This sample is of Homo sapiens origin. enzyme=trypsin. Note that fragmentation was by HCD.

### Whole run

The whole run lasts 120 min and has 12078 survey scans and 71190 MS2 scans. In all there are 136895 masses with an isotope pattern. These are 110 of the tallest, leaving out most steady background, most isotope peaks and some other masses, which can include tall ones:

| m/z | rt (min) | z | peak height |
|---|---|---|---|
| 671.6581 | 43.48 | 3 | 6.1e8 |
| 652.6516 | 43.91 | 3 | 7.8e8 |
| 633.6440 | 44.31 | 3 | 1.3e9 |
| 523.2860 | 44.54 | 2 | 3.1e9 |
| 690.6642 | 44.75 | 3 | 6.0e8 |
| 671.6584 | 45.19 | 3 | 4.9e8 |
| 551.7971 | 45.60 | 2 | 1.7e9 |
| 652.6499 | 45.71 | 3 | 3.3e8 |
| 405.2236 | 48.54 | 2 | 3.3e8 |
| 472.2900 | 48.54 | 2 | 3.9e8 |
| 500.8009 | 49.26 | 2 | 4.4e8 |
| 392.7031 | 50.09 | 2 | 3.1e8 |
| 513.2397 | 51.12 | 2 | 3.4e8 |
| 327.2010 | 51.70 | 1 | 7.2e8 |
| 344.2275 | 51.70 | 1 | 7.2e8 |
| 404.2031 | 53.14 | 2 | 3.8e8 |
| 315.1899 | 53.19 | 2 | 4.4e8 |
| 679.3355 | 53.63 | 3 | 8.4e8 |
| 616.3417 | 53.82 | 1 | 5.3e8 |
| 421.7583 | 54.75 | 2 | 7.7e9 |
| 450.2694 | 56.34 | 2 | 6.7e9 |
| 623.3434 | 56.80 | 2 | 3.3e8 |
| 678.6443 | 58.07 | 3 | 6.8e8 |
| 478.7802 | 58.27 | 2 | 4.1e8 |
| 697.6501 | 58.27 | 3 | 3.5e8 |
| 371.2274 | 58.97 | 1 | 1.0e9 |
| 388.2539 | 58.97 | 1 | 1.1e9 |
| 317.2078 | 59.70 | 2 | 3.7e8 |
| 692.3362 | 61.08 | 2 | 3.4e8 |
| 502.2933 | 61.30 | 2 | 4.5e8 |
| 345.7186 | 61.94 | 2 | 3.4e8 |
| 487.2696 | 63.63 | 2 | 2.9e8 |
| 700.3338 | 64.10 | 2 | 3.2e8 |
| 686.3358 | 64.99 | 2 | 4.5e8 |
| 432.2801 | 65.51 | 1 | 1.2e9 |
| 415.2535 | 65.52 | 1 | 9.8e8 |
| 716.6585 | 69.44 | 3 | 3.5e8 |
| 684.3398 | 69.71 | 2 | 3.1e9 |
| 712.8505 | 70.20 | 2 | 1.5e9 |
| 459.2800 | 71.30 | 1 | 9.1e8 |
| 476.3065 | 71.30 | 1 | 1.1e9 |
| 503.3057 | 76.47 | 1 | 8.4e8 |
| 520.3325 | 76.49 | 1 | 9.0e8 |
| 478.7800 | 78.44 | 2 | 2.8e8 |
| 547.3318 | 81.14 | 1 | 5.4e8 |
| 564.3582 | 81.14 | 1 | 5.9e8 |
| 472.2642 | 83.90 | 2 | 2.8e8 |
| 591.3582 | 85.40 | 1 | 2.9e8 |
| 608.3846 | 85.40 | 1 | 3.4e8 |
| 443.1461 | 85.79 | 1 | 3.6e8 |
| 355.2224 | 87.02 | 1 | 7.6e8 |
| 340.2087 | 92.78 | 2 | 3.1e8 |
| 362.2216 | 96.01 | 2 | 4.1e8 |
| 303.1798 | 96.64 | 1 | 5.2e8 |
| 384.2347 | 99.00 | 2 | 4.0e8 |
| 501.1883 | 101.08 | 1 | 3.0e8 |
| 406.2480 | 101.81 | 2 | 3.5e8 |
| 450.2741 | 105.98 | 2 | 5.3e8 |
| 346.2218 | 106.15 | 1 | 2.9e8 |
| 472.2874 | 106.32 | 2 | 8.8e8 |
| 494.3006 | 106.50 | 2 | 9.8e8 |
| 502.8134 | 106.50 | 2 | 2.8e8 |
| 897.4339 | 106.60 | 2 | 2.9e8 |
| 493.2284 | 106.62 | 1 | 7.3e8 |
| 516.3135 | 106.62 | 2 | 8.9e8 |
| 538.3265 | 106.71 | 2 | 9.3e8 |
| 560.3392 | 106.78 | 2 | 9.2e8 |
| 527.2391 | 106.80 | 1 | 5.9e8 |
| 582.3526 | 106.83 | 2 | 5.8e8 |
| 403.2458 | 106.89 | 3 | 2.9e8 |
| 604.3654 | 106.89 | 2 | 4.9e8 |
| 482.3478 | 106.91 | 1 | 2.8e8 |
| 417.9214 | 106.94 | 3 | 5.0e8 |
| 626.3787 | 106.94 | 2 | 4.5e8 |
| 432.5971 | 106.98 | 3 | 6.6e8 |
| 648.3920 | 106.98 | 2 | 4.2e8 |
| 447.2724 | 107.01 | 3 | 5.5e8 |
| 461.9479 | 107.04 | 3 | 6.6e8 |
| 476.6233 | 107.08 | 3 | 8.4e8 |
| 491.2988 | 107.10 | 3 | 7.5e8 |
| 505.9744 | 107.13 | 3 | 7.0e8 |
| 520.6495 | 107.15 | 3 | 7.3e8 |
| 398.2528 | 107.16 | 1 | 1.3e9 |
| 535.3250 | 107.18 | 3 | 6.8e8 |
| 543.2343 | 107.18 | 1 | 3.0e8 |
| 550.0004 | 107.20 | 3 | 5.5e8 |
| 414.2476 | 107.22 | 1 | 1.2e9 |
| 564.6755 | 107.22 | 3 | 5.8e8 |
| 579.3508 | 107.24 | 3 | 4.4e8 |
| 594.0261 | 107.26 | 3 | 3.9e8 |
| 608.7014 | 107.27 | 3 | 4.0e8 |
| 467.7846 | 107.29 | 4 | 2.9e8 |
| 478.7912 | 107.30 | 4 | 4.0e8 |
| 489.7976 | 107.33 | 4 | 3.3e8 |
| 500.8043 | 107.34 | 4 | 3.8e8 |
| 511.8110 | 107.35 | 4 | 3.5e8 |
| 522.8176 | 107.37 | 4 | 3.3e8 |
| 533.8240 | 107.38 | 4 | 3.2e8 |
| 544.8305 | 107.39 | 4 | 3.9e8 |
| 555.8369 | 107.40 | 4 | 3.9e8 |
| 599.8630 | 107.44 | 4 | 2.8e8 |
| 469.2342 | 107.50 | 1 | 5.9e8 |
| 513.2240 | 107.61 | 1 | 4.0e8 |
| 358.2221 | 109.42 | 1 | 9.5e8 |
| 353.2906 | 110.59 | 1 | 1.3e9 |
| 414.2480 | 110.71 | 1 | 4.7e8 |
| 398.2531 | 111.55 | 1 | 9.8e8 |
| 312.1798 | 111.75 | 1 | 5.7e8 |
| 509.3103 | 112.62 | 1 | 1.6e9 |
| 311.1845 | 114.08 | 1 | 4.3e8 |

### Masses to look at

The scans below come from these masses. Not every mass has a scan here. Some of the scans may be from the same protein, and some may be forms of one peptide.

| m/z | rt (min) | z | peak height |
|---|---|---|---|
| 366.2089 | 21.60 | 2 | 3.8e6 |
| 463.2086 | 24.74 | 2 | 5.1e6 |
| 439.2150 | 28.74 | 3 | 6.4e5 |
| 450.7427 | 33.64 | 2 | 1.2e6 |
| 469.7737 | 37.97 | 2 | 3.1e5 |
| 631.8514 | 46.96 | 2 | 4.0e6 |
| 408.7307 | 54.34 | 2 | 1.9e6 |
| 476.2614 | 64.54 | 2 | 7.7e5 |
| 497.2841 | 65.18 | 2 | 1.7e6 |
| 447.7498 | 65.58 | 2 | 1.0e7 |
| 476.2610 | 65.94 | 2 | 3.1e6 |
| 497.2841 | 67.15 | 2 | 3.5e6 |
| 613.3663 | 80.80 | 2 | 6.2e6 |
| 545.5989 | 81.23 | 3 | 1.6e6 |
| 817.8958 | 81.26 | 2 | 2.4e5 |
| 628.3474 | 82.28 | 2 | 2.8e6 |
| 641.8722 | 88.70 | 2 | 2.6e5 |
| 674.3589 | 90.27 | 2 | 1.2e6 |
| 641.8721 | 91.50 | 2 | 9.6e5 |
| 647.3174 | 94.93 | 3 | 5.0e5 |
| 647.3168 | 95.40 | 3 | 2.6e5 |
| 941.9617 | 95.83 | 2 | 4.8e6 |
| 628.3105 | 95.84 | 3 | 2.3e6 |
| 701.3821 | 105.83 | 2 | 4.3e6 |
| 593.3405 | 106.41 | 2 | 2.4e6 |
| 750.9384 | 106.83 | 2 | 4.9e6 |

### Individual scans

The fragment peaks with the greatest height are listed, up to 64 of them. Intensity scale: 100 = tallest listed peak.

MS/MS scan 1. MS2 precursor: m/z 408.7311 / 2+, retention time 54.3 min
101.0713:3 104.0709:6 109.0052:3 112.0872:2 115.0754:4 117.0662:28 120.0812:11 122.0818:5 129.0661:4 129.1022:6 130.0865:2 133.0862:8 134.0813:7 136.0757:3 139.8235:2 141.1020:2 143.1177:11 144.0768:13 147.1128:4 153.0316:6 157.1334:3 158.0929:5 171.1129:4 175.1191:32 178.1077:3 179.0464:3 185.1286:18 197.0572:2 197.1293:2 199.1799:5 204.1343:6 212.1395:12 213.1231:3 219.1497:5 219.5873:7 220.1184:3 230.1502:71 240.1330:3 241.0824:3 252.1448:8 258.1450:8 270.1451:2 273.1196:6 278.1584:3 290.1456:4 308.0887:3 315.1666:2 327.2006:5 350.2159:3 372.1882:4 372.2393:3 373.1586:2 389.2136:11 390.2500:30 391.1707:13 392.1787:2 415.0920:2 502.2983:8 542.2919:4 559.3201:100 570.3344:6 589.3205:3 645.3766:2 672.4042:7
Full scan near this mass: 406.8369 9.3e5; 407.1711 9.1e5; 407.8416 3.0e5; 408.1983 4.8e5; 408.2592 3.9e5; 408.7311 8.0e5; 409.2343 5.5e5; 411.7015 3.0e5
Labelled peaks:
559.3201 → y5
230.1502 → a2
175.1191 → y1
117.0662 → a1
389.2136 → y3
143.1177 → LG-CO internal
258.1450 → b2
502.2983 → y4
672.4042 → y6
273.1196 → y2-NH3
158.0929 → y1-NH3
372.1882 → y3-NH3
171.1129 → LG internal
542.2919 → y5-NH3
290.1456 → y2
240.1330 → b2-H2O
315.1666 → b3
112.0872 → R-NH3 immonium
Top candidate: [Carbamidomethyl]-SLGLVDR (85%) or other (15%)

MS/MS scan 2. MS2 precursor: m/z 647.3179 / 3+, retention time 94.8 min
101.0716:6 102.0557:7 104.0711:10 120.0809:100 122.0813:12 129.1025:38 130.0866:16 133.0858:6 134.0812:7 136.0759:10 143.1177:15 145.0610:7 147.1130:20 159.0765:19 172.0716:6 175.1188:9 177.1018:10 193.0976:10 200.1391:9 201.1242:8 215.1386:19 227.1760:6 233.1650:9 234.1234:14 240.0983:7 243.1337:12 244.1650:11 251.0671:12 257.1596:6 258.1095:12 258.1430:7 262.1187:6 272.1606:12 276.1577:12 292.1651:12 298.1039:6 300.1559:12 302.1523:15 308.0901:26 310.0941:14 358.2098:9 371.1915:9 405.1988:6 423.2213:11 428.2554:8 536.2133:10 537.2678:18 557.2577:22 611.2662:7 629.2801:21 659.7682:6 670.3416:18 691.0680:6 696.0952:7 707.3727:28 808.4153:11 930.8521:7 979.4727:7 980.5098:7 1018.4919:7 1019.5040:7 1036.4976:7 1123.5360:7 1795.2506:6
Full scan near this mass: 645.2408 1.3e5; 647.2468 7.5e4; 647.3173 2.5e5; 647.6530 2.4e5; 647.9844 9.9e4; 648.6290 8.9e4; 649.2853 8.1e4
Labelled peaks:
120.0809 → F immonium
129.1025 → y1-H2O
707.3727 → y6
557.2577 → b4
147.1130 → y1
215.1386 → a2
159.0765 → TG internal
537.2678 → y4
670.3416 → b5
130.0866 → y1-NH3
234.1234 → NF-CO internal
258.1095 → EQ internal
272.1606 → TGI internal
300.1559 → E[Carbamidomethyl]L internal
276.1577 → y2
243.1337 → b2
808.4153 → y7
423.2213 → y3
371.1915 → b3
979.4727 → y9
1123.5360 → y11
145.0610 → SG internal
102.0557 → E immonium
1019.5040 → b9 M+1
1018.4919 → b9
258.1430 → y2-H2O
1036.4976 → y10
240.0983 → EQ-H2O internal
101.0716 → Q immonium
172.0716 → GN internal
262.1187 → NF internal
Top candidate: LEQE[Carbamidomethyl]LFSGGNTGINFEK (55%) or [Carbamidomethyl]-LEQELFSGGNTGINFEK (15%) or other (30%)

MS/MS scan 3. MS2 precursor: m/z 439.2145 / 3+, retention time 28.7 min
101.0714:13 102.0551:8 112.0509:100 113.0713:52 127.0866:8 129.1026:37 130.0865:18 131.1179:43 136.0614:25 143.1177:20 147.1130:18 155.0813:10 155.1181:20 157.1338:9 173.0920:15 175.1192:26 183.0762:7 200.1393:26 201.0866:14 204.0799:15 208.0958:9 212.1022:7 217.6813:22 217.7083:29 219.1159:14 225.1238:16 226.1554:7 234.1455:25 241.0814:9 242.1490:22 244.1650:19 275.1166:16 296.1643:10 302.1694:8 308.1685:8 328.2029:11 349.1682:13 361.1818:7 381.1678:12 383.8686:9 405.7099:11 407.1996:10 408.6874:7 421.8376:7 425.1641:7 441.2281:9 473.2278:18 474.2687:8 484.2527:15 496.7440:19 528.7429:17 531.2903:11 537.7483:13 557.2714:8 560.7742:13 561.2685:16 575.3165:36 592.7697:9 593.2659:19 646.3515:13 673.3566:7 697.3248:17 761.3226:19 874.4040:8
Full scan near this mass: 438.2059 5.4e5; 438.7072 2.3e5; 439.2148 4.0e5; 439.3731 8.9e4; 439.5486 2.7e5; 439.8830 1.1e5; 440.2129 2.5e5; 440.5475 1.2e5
Labelled peaks:
129.1026 → y1-H2O
234.1455 → y2
242.1490 → b2
593.2659 → y10-NH3++
761.3226 → y6
147.1130 → y1
130.0865 → y1-NH3
473.2278 → y8++
528.7429 → y9-H2O++
697.3248 → y6-CH4SO
225.1238 → b2-NH3
173.0920 → y3-H2O++
101.0714 → Q immonium
537.7483 → y9++
349.1682 → y6-CH4SO++
381.1678 → y6++
592.7697 → y10-H2O++
441.2281 → y8-CH4SO++
874.4040 → y7
557.2714 → y4
102.0551 → E immonium
Top candidate: LQEALGM[Oxidation]H[Carbamidomethyl]ESK (55%) or LQEALGM[Oxidation]HE[Carbamidomethyl]SK (20%) or other (25%)

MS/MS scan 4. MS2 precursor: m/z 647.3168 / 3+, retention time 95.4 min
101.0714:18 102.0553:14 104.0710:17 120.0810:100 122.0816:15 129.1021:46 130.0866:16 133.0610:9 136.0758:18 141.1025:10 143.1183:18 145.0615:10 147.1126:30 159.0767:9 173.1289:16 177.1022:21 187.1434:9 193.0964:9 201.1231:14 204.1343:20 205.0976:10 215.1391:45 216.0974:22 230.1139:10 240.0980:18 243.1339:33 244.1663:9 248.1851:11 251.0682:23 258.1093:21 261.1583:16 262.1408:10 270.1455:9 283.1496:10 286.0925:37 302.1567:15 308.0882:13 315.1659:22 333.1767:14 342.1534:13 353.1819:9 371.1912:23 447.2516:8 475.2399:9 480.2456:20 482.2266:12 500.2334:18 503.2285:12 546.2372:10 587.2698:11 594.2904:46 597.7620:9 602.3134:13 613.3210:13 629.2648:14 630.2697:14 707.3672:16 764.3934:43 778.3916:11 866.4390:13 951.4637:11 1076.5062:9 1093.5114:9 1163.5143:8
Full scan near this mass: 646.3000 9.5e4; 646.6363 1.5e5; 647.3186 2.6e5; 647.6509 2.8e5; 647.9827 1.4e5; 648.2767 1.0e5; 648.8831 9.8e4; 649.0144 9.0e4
Labelled peaks:
120.0810 → F immonium
594.2904 → y4
129.1021 → y1-H2O
215.1391 → a2
764.3934 → y6
243.1339 → b2
147.1126 → y1
371.1912 → b3
315.1659 → y2-H2O
216.0974 → NT internal
258.1093 → EQ internal
480.2456 → y3
240.0980 → EQ-H2O internal
500.2334 → b4
101.0714 → Q immonium
261.1583 → LF internal
130.0866 → y1-NH3
707.3672 → y5
333.1767 → y2
102.0553 → E immonium
613.3210 → b5
482.2266 → b4-H2O
145.0615 → SG internal
230.1139 → EQ-CO internal
353.1819 → b3-H2O
1093.5114 → y10
159.0767 → TG internal
1076.5062 → y10-NH3
1163.5143 → y11-NH3
Top candidate: LEQELFSGGNTGINFE[Carbamidomethyl]K (75%) or other (25%)

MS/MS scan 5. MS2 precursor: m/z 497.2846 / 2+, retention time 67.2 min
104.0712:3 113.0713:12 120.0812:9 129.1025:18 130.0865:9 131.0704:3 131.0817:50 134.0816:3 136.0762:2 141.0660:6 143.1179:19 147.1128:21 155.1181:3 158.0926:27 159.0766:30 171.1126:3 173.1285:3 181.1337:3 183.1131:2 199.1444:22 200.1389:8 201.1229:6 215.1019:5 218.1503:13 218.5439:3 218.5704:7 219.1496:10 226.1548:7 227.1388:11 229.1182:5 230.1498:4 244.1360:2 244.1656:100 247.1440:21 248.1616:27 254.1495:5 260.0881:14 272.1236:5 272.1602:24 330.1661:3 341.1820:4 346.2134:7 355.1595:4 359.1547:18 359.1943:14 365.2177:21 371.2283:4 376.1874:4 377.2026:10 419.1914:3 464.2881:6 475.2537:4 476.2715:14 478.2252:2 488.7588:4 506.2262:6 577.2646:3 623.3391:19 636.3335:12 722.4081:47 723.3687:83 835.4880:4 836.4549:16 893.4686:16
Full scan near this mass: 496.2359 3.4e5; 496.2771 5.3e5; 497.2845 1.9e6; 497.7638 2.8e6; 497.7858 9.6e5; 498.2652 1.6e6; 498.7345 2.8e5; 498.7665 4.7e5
Labelled peaks:
244.1656 → a2
131.0817 → a1
722.4081 → y6
159.0766 → b1
248.1616 → y2
272.1602 → b2
147.1128 → y1
247.1440 → VF internal
623.3391 → y5
129.1025 → y1-H2O
476.2715 → y4
359.1943 → y3-H2O
377.2026 → y3
219.1496 → VF-CO internal
120.0812 → F immonium
130.0865 → y1-NH3
346.2134 → VFV internal
201.1229 → VE-CO internal
254.1495 → b2-H2O
229.1182 → VE internal
835.4880 → y7
376.1874 → FVE internal
230.1498 → y2-H2O
371.2283 → b3
475.2537 → VFVE internal
330.1661 → VET internal
Top candidate: [Carbamidomethyl]-TIVFVETK (45%) or [Carbamidomethyl]-TLVFVETK (45%)

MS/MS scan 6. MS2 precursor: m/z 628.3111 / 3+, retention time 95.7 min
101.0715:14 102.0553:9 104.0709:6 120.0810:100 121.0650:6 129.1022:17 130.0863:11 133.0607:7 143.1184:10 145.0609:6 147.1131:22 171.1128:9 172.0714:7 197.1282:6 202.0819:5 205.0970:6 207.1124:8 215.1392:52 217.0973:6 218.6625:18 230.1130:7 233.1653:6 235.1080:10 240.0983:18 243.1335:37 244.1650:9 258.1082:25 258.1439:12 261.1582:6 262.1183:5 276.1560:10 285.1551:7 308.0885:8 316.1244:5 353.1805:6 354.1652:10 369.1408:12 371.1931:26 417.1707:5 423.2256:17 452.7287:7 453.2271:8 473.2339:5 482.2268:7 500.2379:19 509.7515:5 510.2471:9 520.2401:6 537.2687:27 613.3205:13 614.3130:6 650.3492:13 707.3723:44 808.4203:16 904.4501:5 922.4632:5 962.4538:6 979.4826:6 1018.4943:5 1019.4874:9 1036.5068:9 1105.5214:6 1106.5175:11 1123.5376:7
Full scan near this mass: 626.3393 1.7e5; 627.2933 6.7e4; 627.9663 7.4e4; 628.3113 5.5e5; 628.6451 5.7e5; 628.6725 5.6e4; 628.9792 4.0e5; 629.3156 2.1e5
Labelled peaks:
120.0810 → F immonium
215.1392 → a2
707.3723 → y6
243.1335 → b2
537.2687 → y4
371.1931 → b3
258.1082 → EQ internal
147.1131 → y1
500.2379 → b4
240.0983 → EQ-H2O internal
423.2256 → y3
129.1022 → y1-H2O
808.4203 → y7
101.0715 → Q immonium
613.3205 → b5
650.3492 → y5
258.1439 → y2-H2O
130.0863 → y1-NH3
1106.5175 → y11-NH3
276.1560 → y2
354.1652 → b3-NH3
143.1184 → GI-CO internal
235.1080 → FS internal
102.0553 → E immonium
1019.4874 → y10-NH3
1036.5068 → y10
171.1128 → GI internal
510.2471 → y10-NH3++
207.1124 → FS-CO internal
453.2271 → y8-NH3++
172.0714 → GN internal
230.1130 → EQ-CO internal
452.7287 → y8-H2O++
482.2268 → b4-H2O
285.1551 → GIN internal
1123.5376 → y11
520.2401 → y4-NH3
233.1653 → LF-CO internal
353.1805 → b3-H2O
979.4826 → y9
962.4538 → y9-NH3
261.1582 → LF internal
217.0973 → FS-H2O internal
1105.5214 → y11-H2O
145.0609 → SG internal
922.4632 → y8
262.1183 → NF internal
904.4501 → b8
316.1244 → SGGN internal
202.0819 → SGG internal
509.7515 → y10-H2O++
1018.4943 → y10-H2O
Top candidate: LEQELFSGGNTGINFEK (99%)

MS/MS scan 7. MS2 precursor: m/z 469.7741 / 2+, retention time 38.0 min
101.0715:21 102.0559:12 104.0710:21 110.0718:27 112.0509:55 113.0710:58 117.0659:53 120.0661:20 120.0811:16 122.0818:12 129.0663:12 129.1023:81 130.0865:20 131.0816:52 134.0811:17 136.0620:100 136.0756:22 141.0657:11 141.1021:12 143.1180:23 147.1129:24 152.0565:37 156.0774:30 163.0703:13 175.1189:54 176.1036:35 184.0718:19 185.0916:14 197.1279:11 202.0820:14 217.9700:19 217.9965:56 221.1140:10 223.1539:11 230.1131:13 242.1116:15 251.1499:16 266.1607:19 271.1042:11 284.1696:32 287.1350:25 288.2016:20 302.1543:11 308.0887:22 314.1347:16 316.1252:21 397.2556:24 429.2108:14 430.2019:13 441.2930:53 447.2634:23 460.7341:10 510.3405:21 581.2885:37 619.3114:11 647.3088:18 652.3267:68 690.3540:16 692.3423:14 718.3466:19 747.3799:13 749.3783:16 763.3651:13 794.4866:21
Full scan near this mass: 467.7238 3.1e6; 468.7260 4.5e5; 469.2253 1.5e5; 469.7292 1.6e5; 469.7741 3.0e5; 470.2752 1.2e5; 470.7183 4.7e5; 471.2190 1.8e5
Labelled peaks:
129.1023 → y1-H2O
117.0659 → a1
284.1696 → y2
110.0718 → H immonium
147.1129 → y1
397.2556 → y3
316.1252 → b3
510.3405 → y4
794.4866 → y7
130.0865 → y1-NH3
184.0718 → b2-H2O
266.1607 → y2-H2O
429.2108 → b4
202.0820 → b2
Top candidate: [Carbamidomethyl]-SGNILLHK (85%) or other (15%)

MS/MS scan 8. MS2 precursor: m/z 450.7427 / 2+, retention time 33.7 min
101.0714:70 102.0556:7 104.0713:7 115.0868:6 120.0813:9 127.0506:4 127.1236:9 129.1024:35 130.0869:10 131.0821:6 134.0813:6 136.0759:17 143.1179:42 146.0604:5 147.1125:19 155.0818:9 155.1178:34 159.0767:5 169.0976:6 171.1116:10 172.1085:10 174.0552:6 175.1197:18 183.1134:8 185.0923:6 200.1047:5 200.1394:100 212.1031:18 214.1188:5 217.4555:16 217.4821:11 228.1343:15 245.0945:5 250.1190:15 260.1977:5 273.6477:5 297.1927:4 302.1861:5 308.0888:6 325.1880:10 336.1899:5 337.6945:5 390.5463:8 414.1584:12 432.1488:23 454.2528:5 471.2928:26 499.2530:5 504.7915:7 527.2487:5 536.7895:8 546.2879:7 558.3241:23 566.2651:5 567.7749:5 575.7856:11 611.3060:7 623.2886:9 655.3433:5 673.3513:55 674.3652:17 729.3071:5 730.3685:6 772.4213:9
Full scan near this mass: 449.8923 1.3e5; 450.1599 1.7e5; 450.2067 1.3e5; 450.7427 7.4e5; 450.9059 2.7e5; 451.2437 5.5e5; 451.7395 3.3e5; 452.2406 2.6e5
Labelled peaks:
200.1394 → a2
101.0714 → a1
673.3513 → y6
129.1024 → y1-H2O
471.2928 → y4
558.3241 → y5
147.1125 → y1
212.1031 → PN internal
228.1343 → b2
130.0869 → y1-NH3
325.1880 → PNI internal
772.4213 → y7
185.0923 → SP internal
655.3433 → y6-H2O
499.2530 → a5
527.2487 → b5
260.1977 → y2
Top candidate: [Carbamidomethyl]-AVDSPNIK (75%) or other (25%)

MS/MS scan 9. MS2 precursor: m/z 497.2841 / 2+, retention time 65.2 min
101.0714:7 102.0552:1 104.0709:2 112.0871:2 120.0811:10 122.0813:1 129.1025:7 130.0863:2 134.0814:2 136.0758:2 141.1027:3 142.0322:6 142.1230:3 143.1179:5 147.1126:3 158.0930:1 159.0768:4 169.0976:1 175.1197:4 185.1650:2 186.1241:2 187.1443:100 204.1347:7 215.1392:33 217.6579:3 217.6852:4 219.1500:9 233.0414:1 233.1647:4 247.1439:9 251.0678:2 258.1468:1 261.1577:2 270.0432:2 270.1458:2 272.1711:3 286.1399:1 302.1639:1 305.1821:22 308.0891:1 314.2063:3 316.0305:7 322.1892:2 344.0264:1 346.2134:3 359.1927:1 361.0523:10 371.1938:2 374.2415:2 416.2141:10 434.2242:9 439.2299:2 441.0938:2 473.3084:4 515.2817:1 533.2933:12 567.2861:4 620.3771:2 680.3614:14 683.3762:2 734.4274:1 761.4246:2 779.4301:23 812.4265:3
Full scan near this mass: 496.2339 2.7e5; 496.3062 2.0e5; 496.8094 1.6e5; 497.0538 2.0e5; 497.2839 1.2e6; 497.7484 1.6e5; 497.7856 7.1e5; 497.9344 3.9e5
Labelled peaks:
187.1443 → a2
215.1392 → b2
779.4301 → y6
680.3614 → y5
533.2933 → y4
120.0811 → F immonium
416.2141 → y3-H2O
247.1439 → VF internal
219.1500 → VF-CO internal
434.2242 → y3
129.1025 → y1-H2O
314.2063 → b3
346.2134 → VFV internal
147.1126 → y1
130.0863 → y1-NH3
761.4246 → y6-H2O
258.1468 → y4-H2O++
286.1399 → VE[Carbamidomethyl] internal
515.2817 → y4-H2O
Top candidate: TIVFVE[Carbamidomethyl]TK (20%) or TLVFVE[Carbamidomethyl]TK (15%) or other (65%)

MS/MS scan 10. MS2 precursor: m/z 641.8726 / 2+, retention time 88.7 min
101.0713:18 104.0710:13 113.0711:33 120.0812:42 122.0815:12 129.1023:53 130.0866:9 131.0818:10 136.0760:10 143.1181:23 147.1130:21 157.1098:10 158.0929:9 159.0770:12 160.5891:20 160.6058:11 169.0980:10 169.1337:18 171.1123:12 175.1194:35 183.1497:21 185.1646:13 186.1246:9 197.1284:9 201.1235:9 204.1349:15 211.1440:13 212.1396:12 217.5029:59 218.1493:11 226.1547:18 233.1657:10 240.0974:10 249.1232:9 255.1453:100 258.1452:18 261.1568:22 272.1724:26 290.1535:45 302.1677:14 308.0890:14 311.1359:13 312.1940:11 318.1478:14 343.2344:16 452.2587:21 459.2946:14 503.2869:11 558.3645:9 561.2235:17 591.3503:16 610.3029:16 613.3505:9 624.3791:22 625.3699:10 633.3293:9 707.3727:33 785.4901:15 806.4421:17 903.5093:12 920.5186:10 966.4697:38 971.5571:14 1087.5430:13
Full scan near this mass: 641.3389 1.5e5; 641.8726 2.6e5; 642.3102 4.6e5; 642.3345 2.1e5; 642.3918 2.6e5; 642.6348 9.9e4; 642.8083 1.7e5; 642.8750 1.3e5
Labelled peaks:
129.1023 → y1-H2O
707.3727 → b6-H2O
147.1130 → y1
101.0713 → Q immonium
806.4421 → b7-H2O
591.3503 → y10++
785.4901 → y7
459.2946 → y4
971.5571 → y8
171.1123 → a2
218.1493 → y2
312.1940 → b3
920.5186 → b8-NH3
558.3645 → y5
201.1235 → y2-NH3
130.0866 → y1-NH3
Top candidate: TPLE[Carbamidomethyl]NLVLQAK (90%)

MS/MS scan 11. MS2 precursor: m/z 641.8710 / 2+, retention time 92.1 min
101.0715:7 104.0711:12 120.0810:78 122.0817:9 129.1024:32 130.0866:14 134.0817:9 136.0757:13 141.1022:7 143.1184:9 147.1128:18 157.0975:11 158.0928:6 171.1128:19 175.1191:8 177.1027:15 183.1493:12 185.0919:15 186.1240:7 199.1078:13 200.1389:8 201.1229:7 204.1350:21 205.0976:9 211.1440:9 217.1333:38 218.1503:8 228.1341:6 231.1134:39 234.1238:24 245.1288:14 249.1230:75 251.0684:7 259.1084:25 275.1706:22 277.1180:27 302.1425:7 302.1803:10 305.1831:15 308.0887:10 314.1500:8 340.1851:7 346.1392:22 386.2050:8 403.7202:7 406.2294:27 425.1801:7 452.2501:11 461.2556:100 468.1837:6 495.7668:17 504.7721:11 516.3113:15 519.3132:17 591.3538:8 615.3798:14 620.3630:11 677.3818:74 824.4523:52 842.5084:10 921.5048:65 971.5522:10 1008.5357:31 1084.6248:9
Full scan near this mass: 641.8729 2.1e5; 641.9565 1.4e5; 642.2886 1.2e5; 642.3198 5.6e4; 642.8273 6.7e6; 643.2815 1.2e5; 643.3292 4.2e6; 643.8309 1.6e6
Labelled peaks: none made
Top candidate: no peptide assigned

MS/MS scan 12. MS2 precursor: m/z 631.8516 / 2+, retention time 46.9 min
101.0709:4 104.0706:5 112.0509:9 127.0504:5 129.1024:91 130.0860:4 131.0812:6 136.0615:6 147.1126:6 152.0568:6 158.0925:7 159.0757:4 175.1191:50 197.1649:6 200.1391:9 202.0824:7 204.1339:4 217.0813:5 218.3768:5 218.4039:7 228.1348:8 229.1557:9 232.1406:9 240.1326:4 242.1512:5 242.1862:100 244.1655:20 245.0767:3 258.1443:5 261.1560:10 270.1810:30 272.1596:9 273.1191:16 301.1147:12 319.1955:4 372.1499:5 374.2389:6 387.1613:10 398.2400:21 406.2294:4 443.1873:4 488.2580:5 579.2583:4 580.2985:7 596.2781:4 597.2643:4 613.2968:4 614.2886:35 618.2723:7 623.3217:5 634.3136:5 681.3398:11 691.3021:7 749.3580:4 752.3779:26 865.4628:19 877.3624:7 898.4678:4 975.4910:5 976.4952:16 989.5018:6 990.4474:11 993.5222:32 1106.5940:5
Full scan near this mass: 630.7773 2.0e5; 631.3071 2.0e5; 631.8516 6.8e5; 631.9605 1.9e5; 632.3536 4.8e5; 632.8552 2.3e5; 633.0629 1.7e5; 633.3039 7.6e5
Labelled peaks:
242.1862 → a2
129.1024 → a1
993.5222 → y10
270.1810 → b2
752.3779 → y8
398.2400 → b3
865.4628 → y9
976.4952 → y10-NH3
681.3398 → y7
200.1391 → y2-H2O
580.2985 → y6
147.1126 → y1
488.2580 → y10-H2O++
242.1512 → IQ internal
319.1955 → y3
101.0709 → Q immonium
130.0860 → y1-NH3
406.2294 → y4
Top candidate: [Carbamidomethyl]-VIQIATSSSTAK (70%) or other (30%)

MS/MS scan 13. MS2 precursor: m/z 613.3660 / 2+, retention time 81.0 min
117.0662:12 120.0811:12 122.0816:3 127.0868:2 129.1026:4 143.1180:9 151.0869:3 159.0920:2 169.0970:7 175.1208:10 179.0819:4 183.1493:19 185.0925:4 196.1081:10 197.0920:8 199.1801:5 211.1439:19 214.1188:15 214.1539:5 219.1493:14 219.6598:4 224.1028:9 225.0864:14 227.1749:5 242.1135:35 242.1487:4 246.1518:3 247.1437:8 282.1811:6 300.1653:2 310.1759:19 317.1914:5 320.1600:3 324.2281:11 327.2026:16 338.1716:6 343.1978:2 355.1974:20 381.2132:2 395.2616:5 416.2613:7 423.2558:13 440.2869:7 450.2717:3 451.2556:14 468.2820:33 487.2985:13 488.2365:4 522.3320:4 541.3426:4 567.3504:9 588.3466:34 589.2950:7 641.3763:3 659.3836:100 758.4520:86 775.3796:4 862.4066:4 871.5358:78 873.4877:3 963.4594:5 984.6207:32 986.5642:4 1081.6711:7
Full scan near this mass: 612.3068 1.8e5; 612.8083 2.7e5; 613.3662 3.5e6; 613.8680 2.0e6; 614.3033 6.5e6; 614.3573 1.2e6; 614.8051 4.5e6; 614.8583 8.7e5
Labelled peaks:
659.3836 → y7
758.4520 → y8
871.5358 → y9
242.1135 → b2
588.3466 → y6
468.2820 → b4
984.6207 → y10
355.1974 → b3
211.1439 → PI internal
183.1493 → PI-CO internal
327.2026 → a3
214.1188 → a2
487.2985 → y5
117.0662 → a1
324.2281 → PIL internal
175.1208 → y1
224.1028 → b2-H2O
567.3504 → b5
1081.6711 → y11
416.2613 → y4
440.2869 → a4
317.1914 → y3
227.1749 → IL internal
199.1801 → IL-CO internal
541.3426 → y11++
242.1487 → AVA internal
450.2717 → b4-H2O
641.3763 → y7-H2O
343.1978 → VATA internal
300.1653 → y3-NH3
Top candidate: [Carbamidomethyl]-SPILVATAVAAR (70%) or other (30%)

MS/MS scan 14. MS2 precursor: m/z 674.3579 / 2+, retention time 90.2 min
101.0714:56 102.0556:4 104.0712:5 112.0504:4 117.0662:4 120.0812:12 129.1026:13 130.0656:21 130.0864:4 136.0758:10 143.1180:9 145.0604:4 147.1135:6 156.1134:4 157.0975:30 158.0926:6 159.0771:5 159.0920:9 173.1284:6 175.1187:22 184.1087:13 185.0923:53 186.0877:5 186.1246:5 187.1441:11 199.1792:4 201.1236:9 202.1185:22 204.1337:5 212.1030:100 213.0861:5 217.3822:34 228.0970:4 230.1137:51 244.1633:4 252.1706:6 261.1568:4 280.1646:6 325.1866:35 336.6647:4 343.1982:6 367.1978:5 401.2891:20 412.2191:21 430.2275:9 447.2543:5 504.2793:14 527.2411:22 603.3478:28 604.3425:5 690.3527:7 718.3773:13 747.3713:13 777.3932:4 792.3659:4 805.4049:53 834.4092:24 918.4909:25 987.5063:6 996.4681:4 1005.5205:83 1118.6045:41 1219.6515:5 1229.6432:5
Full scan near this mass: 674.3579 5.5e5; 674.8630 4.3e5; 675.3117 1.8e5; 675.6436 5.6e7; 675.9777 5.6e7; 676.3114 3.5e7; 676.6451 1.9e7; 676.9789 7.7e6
Labelled peaks:
212.1030 → b2-H2O
1005.5205 → y9
101.0714 → a1
805.4049 → y7
230.1137 → b2
1118.6045 → y10
325.1866 → b3-H2O
603.3478 → y5
918.4909 → y8
175.1187 → y1
202.1185 → a2
412.2191 → b4-H2O
401.2891 → y3
718.3773 → y6
430.2275 → b4
201.1236 → IS internal
987.5063 → y9-H2O
173.1284 → IS-CO internal
343.1982 → b3
158.0926 → y1-NH3
1219.6515 → y11
Top candidate: [Carbamidomethyl]-ATISLSDSDLLR (85%) or other (15%)

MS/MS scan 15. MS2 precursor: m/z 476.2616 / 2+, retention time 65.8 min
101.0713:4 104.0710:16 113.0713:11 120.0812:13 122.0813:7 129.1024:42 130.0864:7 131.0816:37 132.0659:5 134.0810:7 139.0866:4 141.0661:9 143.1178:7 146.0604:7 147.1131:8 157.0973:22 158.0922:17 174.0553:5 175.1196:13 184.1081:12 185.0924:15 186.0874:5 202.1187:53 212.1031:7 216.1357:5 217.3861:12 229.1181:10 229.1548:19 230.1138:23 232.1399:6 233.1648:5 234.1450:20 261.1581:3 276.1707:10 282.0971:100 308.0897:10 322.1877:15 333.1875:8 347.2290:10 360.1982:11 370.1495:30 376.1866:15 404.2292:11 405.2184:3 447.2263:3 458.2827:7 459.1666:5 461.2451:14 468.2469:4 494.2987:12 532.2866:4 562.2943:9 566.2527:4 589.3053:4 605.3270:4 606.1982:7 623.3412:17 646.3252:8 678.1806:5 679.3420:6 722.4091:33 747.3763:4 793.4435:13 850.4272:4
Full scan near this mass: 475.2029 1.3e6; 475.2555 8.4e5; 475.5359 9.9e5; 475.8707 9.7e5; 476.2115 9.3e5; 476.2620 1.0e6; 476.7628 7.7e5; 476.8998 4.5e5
Labelled peaks:
202.1187 → a2
129.1024 → y1-H2O
131.0816 → a1
722.4091 → y6
230.1138 → b2
234.1450 → y2
623.3412 → y5
376.1866 → VEF internal
793.4435 → y7
120.0812 → F immonium
494.2987 → y4
347.2290 → y3
147.1131 → y1
212.1031 → b2-H2O
130.0864 → y1-NH3
216.1357 → y2-H2O
605.3270 → y5-H2O
447.2263 → AVEF internal
Top candidate: [Carbamidomethyl]-TAVEFLSK (85%) or other (15%)

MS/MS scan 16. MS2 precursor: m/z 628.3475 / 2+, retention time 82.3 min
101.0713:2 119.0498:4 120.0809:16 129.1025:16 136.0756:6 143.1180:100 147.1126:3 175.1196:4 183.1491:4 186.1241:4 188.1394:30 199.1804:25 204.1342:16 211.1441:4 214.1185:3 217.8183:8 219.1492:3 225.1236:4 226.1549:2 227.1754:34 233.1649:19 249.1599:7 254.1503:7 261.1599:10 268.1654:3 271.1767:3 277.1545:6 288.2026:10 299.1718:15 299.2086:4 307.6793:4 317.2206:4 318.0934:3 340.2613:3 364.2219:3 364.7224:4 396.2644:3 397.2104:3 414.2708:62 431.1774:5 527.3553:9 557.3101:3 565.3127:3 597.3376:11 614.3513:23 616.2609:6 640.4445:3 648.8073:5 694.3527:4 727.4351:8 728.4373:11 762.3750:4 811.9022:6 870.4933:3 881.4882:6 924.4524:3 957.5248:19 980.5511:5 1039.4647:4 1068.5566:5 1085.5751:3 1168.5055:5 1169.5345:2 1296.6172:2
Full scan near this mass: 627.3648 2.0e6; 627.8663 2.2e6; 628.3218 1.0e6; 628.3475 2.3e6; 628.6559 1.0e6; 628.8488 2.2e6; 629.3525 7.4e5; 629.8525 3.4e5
Labelled peaks:
143.1180 → a1
414.2708 → y4
227.1754 → IL internal
199.1804 → IL-CO internal
957.5248 → y9
204.1342 → y2
129.1025 → y1-H2O
299.1718 → b2
527.3553 → y5
616.2609 → b5
1068.5566 → y10-NH3
431.1774 → SDDI internal
186.1241 → y2-H2O
211.1441 → LP internal
183.1491 → LP-CO internal
299.2086 → y3-H2O
317.2206 → y3
870.4933 → y8
1085.5751 → y10
640.4445 → y6
271.1767 → a2
268.1654 → PLG internal
147.1126 → y1
318.0934 → SDD internal
101.0713 → Q immonium
Top candidate: [Carbamidomethyl]-LQSDDILPLGK (90%)

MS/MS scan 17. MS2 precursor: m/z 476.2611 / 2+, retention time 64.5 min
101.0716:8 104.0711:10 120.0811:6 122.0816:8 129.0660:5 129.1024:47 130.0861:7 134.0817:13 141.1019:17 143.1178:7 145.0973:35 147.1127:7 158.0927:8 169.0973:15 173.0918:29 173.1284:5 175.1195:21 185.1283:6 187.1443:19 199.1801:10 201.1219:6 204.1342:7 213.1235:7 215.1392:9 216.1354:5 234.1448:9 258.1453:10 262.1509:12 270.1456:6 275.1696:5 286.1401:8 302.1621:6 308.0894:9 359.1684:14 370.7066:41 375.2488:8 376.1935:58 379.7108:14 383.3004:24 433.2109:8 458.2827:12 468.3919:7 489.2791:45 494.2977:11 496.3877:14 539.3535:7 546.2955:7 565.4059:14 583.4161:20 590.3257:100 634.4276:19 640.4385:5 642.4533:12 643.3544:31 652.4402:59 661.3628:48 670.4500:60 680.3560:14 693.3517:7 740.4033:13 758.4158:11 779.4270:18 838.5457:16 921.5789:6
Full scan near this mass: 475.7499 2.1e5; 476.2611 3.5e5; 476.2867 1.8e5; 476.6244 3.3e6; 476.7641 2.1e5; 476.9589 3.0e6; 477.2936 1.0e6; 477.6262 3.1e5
Labelled peaks:
129.1024 → y1-H2O
145.0973 → a2
173.0918 → b2
779.4270 → y6
680.3560 → y5
494.2977 → y4
234.1448 → y2
130.0861 → y1-NH3
147.1127 → y1
120.0811 → F immonium
216.1354 → y2-H2O
Top candidate: TAVE[Carbamidomethyl]FLSK (40%) or other (60%)

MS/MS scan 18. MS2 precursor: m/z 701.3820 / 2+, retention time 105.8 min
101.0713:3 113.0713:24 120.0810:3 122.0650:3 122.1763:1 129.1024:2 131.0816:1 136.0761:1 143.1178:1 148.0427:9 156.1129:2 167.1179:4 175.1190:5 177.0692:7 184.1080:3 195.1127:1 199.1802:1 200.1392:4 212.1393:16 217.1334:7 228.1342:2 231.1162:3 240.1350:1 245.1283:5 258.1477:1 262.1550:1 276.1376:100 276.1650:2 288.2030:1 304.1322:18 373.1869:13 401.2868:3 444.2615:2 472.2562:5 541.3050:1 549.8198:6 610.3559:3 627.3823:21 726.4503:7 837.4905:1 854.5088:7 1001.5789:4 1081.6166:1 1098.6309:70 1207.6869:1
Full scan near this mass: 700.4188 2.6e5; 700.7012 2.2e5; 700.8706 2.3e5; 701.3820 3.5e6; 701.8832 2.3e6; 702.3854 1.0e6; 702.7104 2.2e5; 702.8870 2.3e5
Labelled peaks:
276.1376 → a2
1098.6309 → y9
627.3823 → y5
304.1322 → b2
373.1869 → a3
726.4503 → y6
854.5088 → y7
217.1334 → PF-CO internal
177.0692 → a1
549.8198 → y9++
245.1283 → PF internal
175.1190 → y1
472.2562 → VPFQ internal
200.1392 → QV-CO internal
1001.5789 → y8
120.0810 → F immonium
101.0713 → Q immonium
610.3559 → y5-NH3
401.2868 → y3
228.1342 → QV internal
541.3050 → y9-NH3++
837.4905 → y7-NH3
288.2030 → y2
240.1350 → b2-CH4SO
Top candidate: [Carbamidomethyl]-M[Oxidation]VPFQVPEILR (60%) or other (40%)

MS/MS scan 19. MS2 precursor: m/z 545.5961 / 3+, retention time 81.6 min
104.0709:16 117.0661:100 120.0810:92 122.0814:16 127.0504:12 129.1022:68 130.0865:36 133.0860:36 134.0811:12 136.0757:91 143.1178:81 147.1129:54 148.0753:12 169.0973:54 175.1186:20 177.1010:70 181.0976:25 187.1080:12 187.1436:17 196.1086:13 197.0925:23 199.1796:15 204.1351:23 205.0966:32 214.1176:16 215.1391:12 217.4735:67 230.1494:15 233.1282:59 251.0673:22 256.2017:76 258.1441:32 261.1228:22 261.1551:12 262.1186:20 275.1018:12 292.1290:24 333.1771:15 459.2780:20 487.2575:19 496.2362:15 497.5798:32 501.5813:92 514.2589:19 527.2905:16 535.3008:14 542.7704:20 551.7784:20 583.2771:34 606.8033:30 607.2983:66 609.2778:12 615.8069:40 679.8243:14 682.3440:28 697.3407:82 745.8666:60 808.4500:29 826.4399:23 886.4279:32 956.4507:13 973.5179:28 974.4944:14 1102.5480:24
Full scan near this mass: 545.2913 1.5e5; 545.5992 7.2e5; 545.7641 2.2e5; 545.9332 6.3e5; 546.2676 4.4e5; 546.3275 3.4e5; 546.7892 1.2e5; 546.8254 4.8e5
Labelled peaks:
120.0810 → F immonium
129.1022 → y1-H2O
607.2983 → y11-NH3++
147.1129 → y1
615.8069 → y11++
130.0865 → y1-NH3
258.1441 → y2-H2O
606.8033 → y11-H2O++
1102.5480 → y9
551.7784 → y9++
542.7704 → y9-H2O++
487.2575 → y8++
Top candidate: FQEGAEMLLNPEEK (90%)

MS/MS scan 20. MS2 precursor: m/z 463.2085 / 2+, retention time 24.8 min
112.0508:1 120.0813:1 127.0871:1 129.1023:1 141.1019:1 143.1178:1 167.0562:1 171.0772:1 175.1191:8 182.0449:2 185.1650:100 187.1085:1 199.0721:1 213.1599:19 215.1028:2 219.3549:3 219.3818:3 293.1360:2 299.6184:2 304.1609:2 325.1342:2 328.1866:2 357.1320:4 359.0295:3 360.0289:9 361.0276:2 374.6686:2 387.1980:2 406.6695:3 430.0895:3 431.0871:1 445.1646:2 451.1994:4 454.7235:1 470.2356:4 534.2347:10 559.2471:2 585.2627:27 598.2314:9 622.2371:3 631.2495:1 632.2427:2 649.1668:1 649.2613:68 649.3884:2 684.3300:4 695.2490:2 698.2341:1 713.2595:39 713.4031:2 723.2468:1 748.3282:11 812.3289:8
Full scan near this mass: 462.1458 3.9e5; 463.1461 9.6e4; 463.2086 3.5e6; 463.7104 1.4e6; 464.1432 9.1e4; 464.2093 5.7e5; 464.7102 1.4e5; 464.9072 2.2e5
Labelled peaks:
185.1650 → a2
649.2613 → y5-CH4SO
713.2595 → y5
213.1599 → b2
748.3282 → y6-CH4SO
534.2347 → y4-CH4SO
598.2314 → y4
175.1191 → y1
812.3289 → y6
451.1994 → y3
357.1320 → y5++
406.6695 → y6++
328.1866 → b3
304.1609 → y2
387.1980 → y3-CH4SO
299.6184 → y4++
374.6686 → y6-CH4SO++
215.1028 → VD internal
695.2490 → y5-H2O
325.1342 → y5-CH4SO++
187.1085 → VD-CO internal
Top candidate: LVDM[Oxidation]M[Oxidation]ER (99%)

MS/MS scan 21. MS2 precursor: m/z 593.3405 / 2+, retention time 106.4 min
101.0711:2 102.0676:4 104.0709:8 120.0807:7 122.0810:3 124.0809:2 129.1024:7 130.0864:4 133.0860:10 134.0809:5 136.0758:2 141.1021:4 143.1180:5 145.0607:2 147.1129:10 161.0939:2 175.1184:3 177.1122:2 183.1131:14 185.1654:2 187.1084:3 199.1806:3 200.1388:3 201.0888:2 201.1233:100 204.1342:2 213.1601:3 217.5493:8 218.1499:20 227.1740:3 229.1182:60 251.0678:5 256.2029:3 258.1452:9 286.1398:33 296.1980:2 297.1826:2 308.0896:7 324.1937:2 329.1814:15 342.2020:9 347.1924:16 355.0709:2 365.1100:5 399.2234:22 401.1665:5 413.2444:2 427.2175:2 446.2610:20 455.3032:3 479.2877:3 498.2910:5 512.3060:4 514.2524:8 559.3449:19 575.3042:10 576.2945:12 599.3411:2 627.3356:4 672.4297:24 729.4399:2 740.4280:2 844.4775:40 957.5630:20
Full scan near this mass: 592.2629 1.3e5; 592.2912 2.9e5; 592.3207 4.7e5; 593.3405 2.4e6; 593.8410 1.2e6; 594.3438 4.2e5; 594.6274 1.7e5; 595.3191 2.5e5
Labelled peaks:
201.1233 → a2
229.1182 → b2
844.4775 → y7
286.1398 → LD[Carbamidomethyl] internal
672.4297 → y6
399.2234 → LLD[Carbamidomethyl] internal
218.1499 → y2
446.2610 → y4
957.5630 → y8
559.3449 → y5
347.1924 → y3
329.1814 → y3-H2O
147.1129 → y1
342.2020 → b3
258.1452 → LD[Carbamidomethyl]-CO internal
514.2524 → b4
129.1024 → y1-H2O
498.2910 → D[Carbamidomethyl]LLV internal
627.3356 → b5
130.0864 → y1-NH3
512.3060 → LLD[Carbamidomethyl]L internal
200.1388 → y2-H2O
227.1740 → LL internal
479.2877 → y8++
199.1806 → LL-CO internal
213.1601 → LV internal
201.0888 → EA internal
599.3411 → a5
324.1937 → b3-H2O
185.1654 → LV-CO internal
Top candidate: DLLD[Carbamidomethyl]LLVEAK (90%)

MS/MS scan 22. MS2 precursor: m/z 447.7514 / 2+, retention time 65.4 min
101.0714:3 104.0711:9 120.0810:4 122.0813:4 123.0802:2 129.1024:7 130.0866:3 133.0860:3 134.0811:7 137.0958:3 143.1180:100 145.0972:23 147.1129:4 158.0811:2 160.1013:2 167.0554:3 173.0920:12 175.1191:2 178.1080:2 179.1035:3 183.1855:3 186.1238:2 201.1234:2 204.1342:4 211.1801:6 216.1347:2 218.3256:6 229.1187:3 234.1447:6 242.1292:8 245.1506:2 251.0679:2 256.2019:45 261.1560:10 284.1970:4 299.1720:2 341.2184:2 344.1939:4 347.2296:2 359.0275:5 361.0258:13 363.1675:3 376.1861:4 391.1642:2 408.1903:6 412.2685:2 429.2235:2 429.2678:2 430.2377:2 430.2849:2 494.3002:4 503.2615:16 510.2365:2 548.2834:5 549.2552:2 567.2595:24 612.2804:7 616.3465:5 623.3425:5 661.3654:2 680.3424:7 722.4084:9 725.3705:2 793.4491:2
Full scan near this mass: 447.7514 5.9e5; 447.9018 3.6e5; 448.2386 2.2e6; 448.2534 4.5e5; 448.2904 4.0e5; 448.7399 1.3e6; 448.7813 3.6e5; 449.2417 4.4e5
Relative to scan 15, this peptide measures about 57.02 Da lighter. The peaks in common include that scan's y1, y2, y3, y4, y5, y6 and y7. Moved by the same mass: scan 15's b2 to 173.0920.
Labelled peaks:
145.0972 → a2
173.0920 → b2
722.4084 → y6
129.1024 → y1-H2O
234.1447 → y2
623.3425 → y5
494.3002 → y4
120.0810 → F immonium
147.1129 → y1
130.0866 → y1-NH3
216.1347 → y2-H2O
347.2296 → y3
793.4491 → y7
661.3654 → b6
Top candidate: TAVEFLSK (99%)

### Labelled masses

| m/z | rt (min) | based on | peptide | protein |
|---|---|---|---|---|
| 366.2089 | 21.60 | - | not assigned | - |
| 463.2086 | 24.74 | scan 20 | LVDM[Oxidation]M[Oxidation]ER | DDX3X (or a close relative) |
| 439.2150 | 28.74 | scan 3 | LQEALGM[Oxidation]H[Carbamidomethyl]ESK (uncertain) | DHX30, if the peptide is right |
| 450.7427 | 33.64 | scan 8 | [Carbamidomethyl]-AVDSPNIK (uncertain) | DHX30, if the peptide is right |
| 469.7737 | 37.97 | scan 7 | [Carbamidomethyl]-SGNILLHK | DHX30 |
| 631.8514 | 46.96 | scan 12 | [Carbamidomethyl]-VIQIATSSSTAK (uncertain) | DHX30, if the peptide is right |
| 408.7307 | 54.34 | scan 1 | [Carbamidomethyl]-SLGLVDR | DHX30 |
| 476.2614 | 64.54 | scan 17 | TAVE[Carbamidomethyl]FLSK (only a guess) | DHX30, if the peptide is right |
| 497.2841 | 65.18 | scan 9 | TIVFVE[Carbamidomethyl]TK (only a guess) | DDX3X (or a close relative), if the peptide is right |
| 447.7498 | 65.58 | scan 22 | TAVEFLSK | DHX30 |
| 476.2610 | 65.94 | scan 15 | [Carbamidomethyl]-TAVEFLSK | DHX30 |
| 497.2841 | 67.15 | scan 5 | [Carbamidomethyl]-TIVFVETK (I or L uncertain) | DDX3X (or a close relative) |
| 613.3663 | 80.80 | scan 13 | [Carbamidomethyl]-SPILVATAVAAR (uncertain) | DDX3X (or a close relative), if the peptide is right |
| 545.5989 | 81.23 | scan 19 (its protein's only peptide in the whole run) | FQEGAEMLLNPEEK | ZNF768 (rests on one peptide) |
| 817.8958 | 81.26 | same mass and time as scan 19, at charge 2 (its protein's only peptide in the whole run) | FQEGAEMLLNPEEK | ZNF768 (rests on one peptide) |
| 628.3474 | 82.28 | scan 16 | [Carbamidomethyl]-LQSDDILPLGK | DHX30 |
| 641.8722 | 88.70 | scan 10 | TPLE[Carbamidomethyl]NLVLQAK | DHX30 |
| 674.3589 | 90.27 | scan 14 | [Carbamidomethyl]-ATISLSDSDLLR | DHX30 |
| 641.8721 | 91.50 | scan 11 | not assigned | - |
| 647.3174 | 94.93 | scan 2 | LEQE[Carbamidomethyl]LFSGGNTGINFEK (uncertain) | DDX3X (or a close relative), if the peptide is right |
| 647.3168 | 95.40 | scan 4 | LEQELFSGGNTGINFE[Carbamidomethyl]K (uncertain) | DDX3X (or a close relative), if the peptide is right |
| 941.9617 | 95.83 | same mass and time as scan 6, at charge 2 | LEQELFSGGNTGINFEK | DDX3X (or a close relative) |
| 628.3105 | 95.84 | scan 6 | LEQELFSGGNTGINFEK | DDX3X (or a close relative) |
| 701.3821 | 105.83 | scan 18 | [Carbamidomethyl]-M[Oxidation]VPFQVPEILR (uncertain) | DHX30, if the peptide is right |
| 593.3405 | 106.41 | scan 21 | DLLD[Carbamidomethyl]LLVEAK | DDX3X (or a close relative) |
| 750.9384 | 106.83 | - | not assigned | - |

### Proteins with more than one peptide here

- Scans 1, 7, 10, 14, 15, 16 and 22: 6 peptides of ATP-dependent RNA helicase DHX30 (DHX30, Q7L2E3). These scans cover residues 314-320, 378-388, 814-824, 831-838, 1052-1059 and 1116-1127 of its 1194 residues. Scans 3, 8, 12, 17 and 18 may belong here too.
- Scans 5, 6, 20 and 21: 4 peptides of ATP-dependent RNA helicase DDX3X (DDX3X, O00571). These scans cover residues 146-162, 327-333, 444-451 and 555-564 of its 662 residues. Each could also come from a close relative. Scans 2, 4, 9 and 13 may belong here too.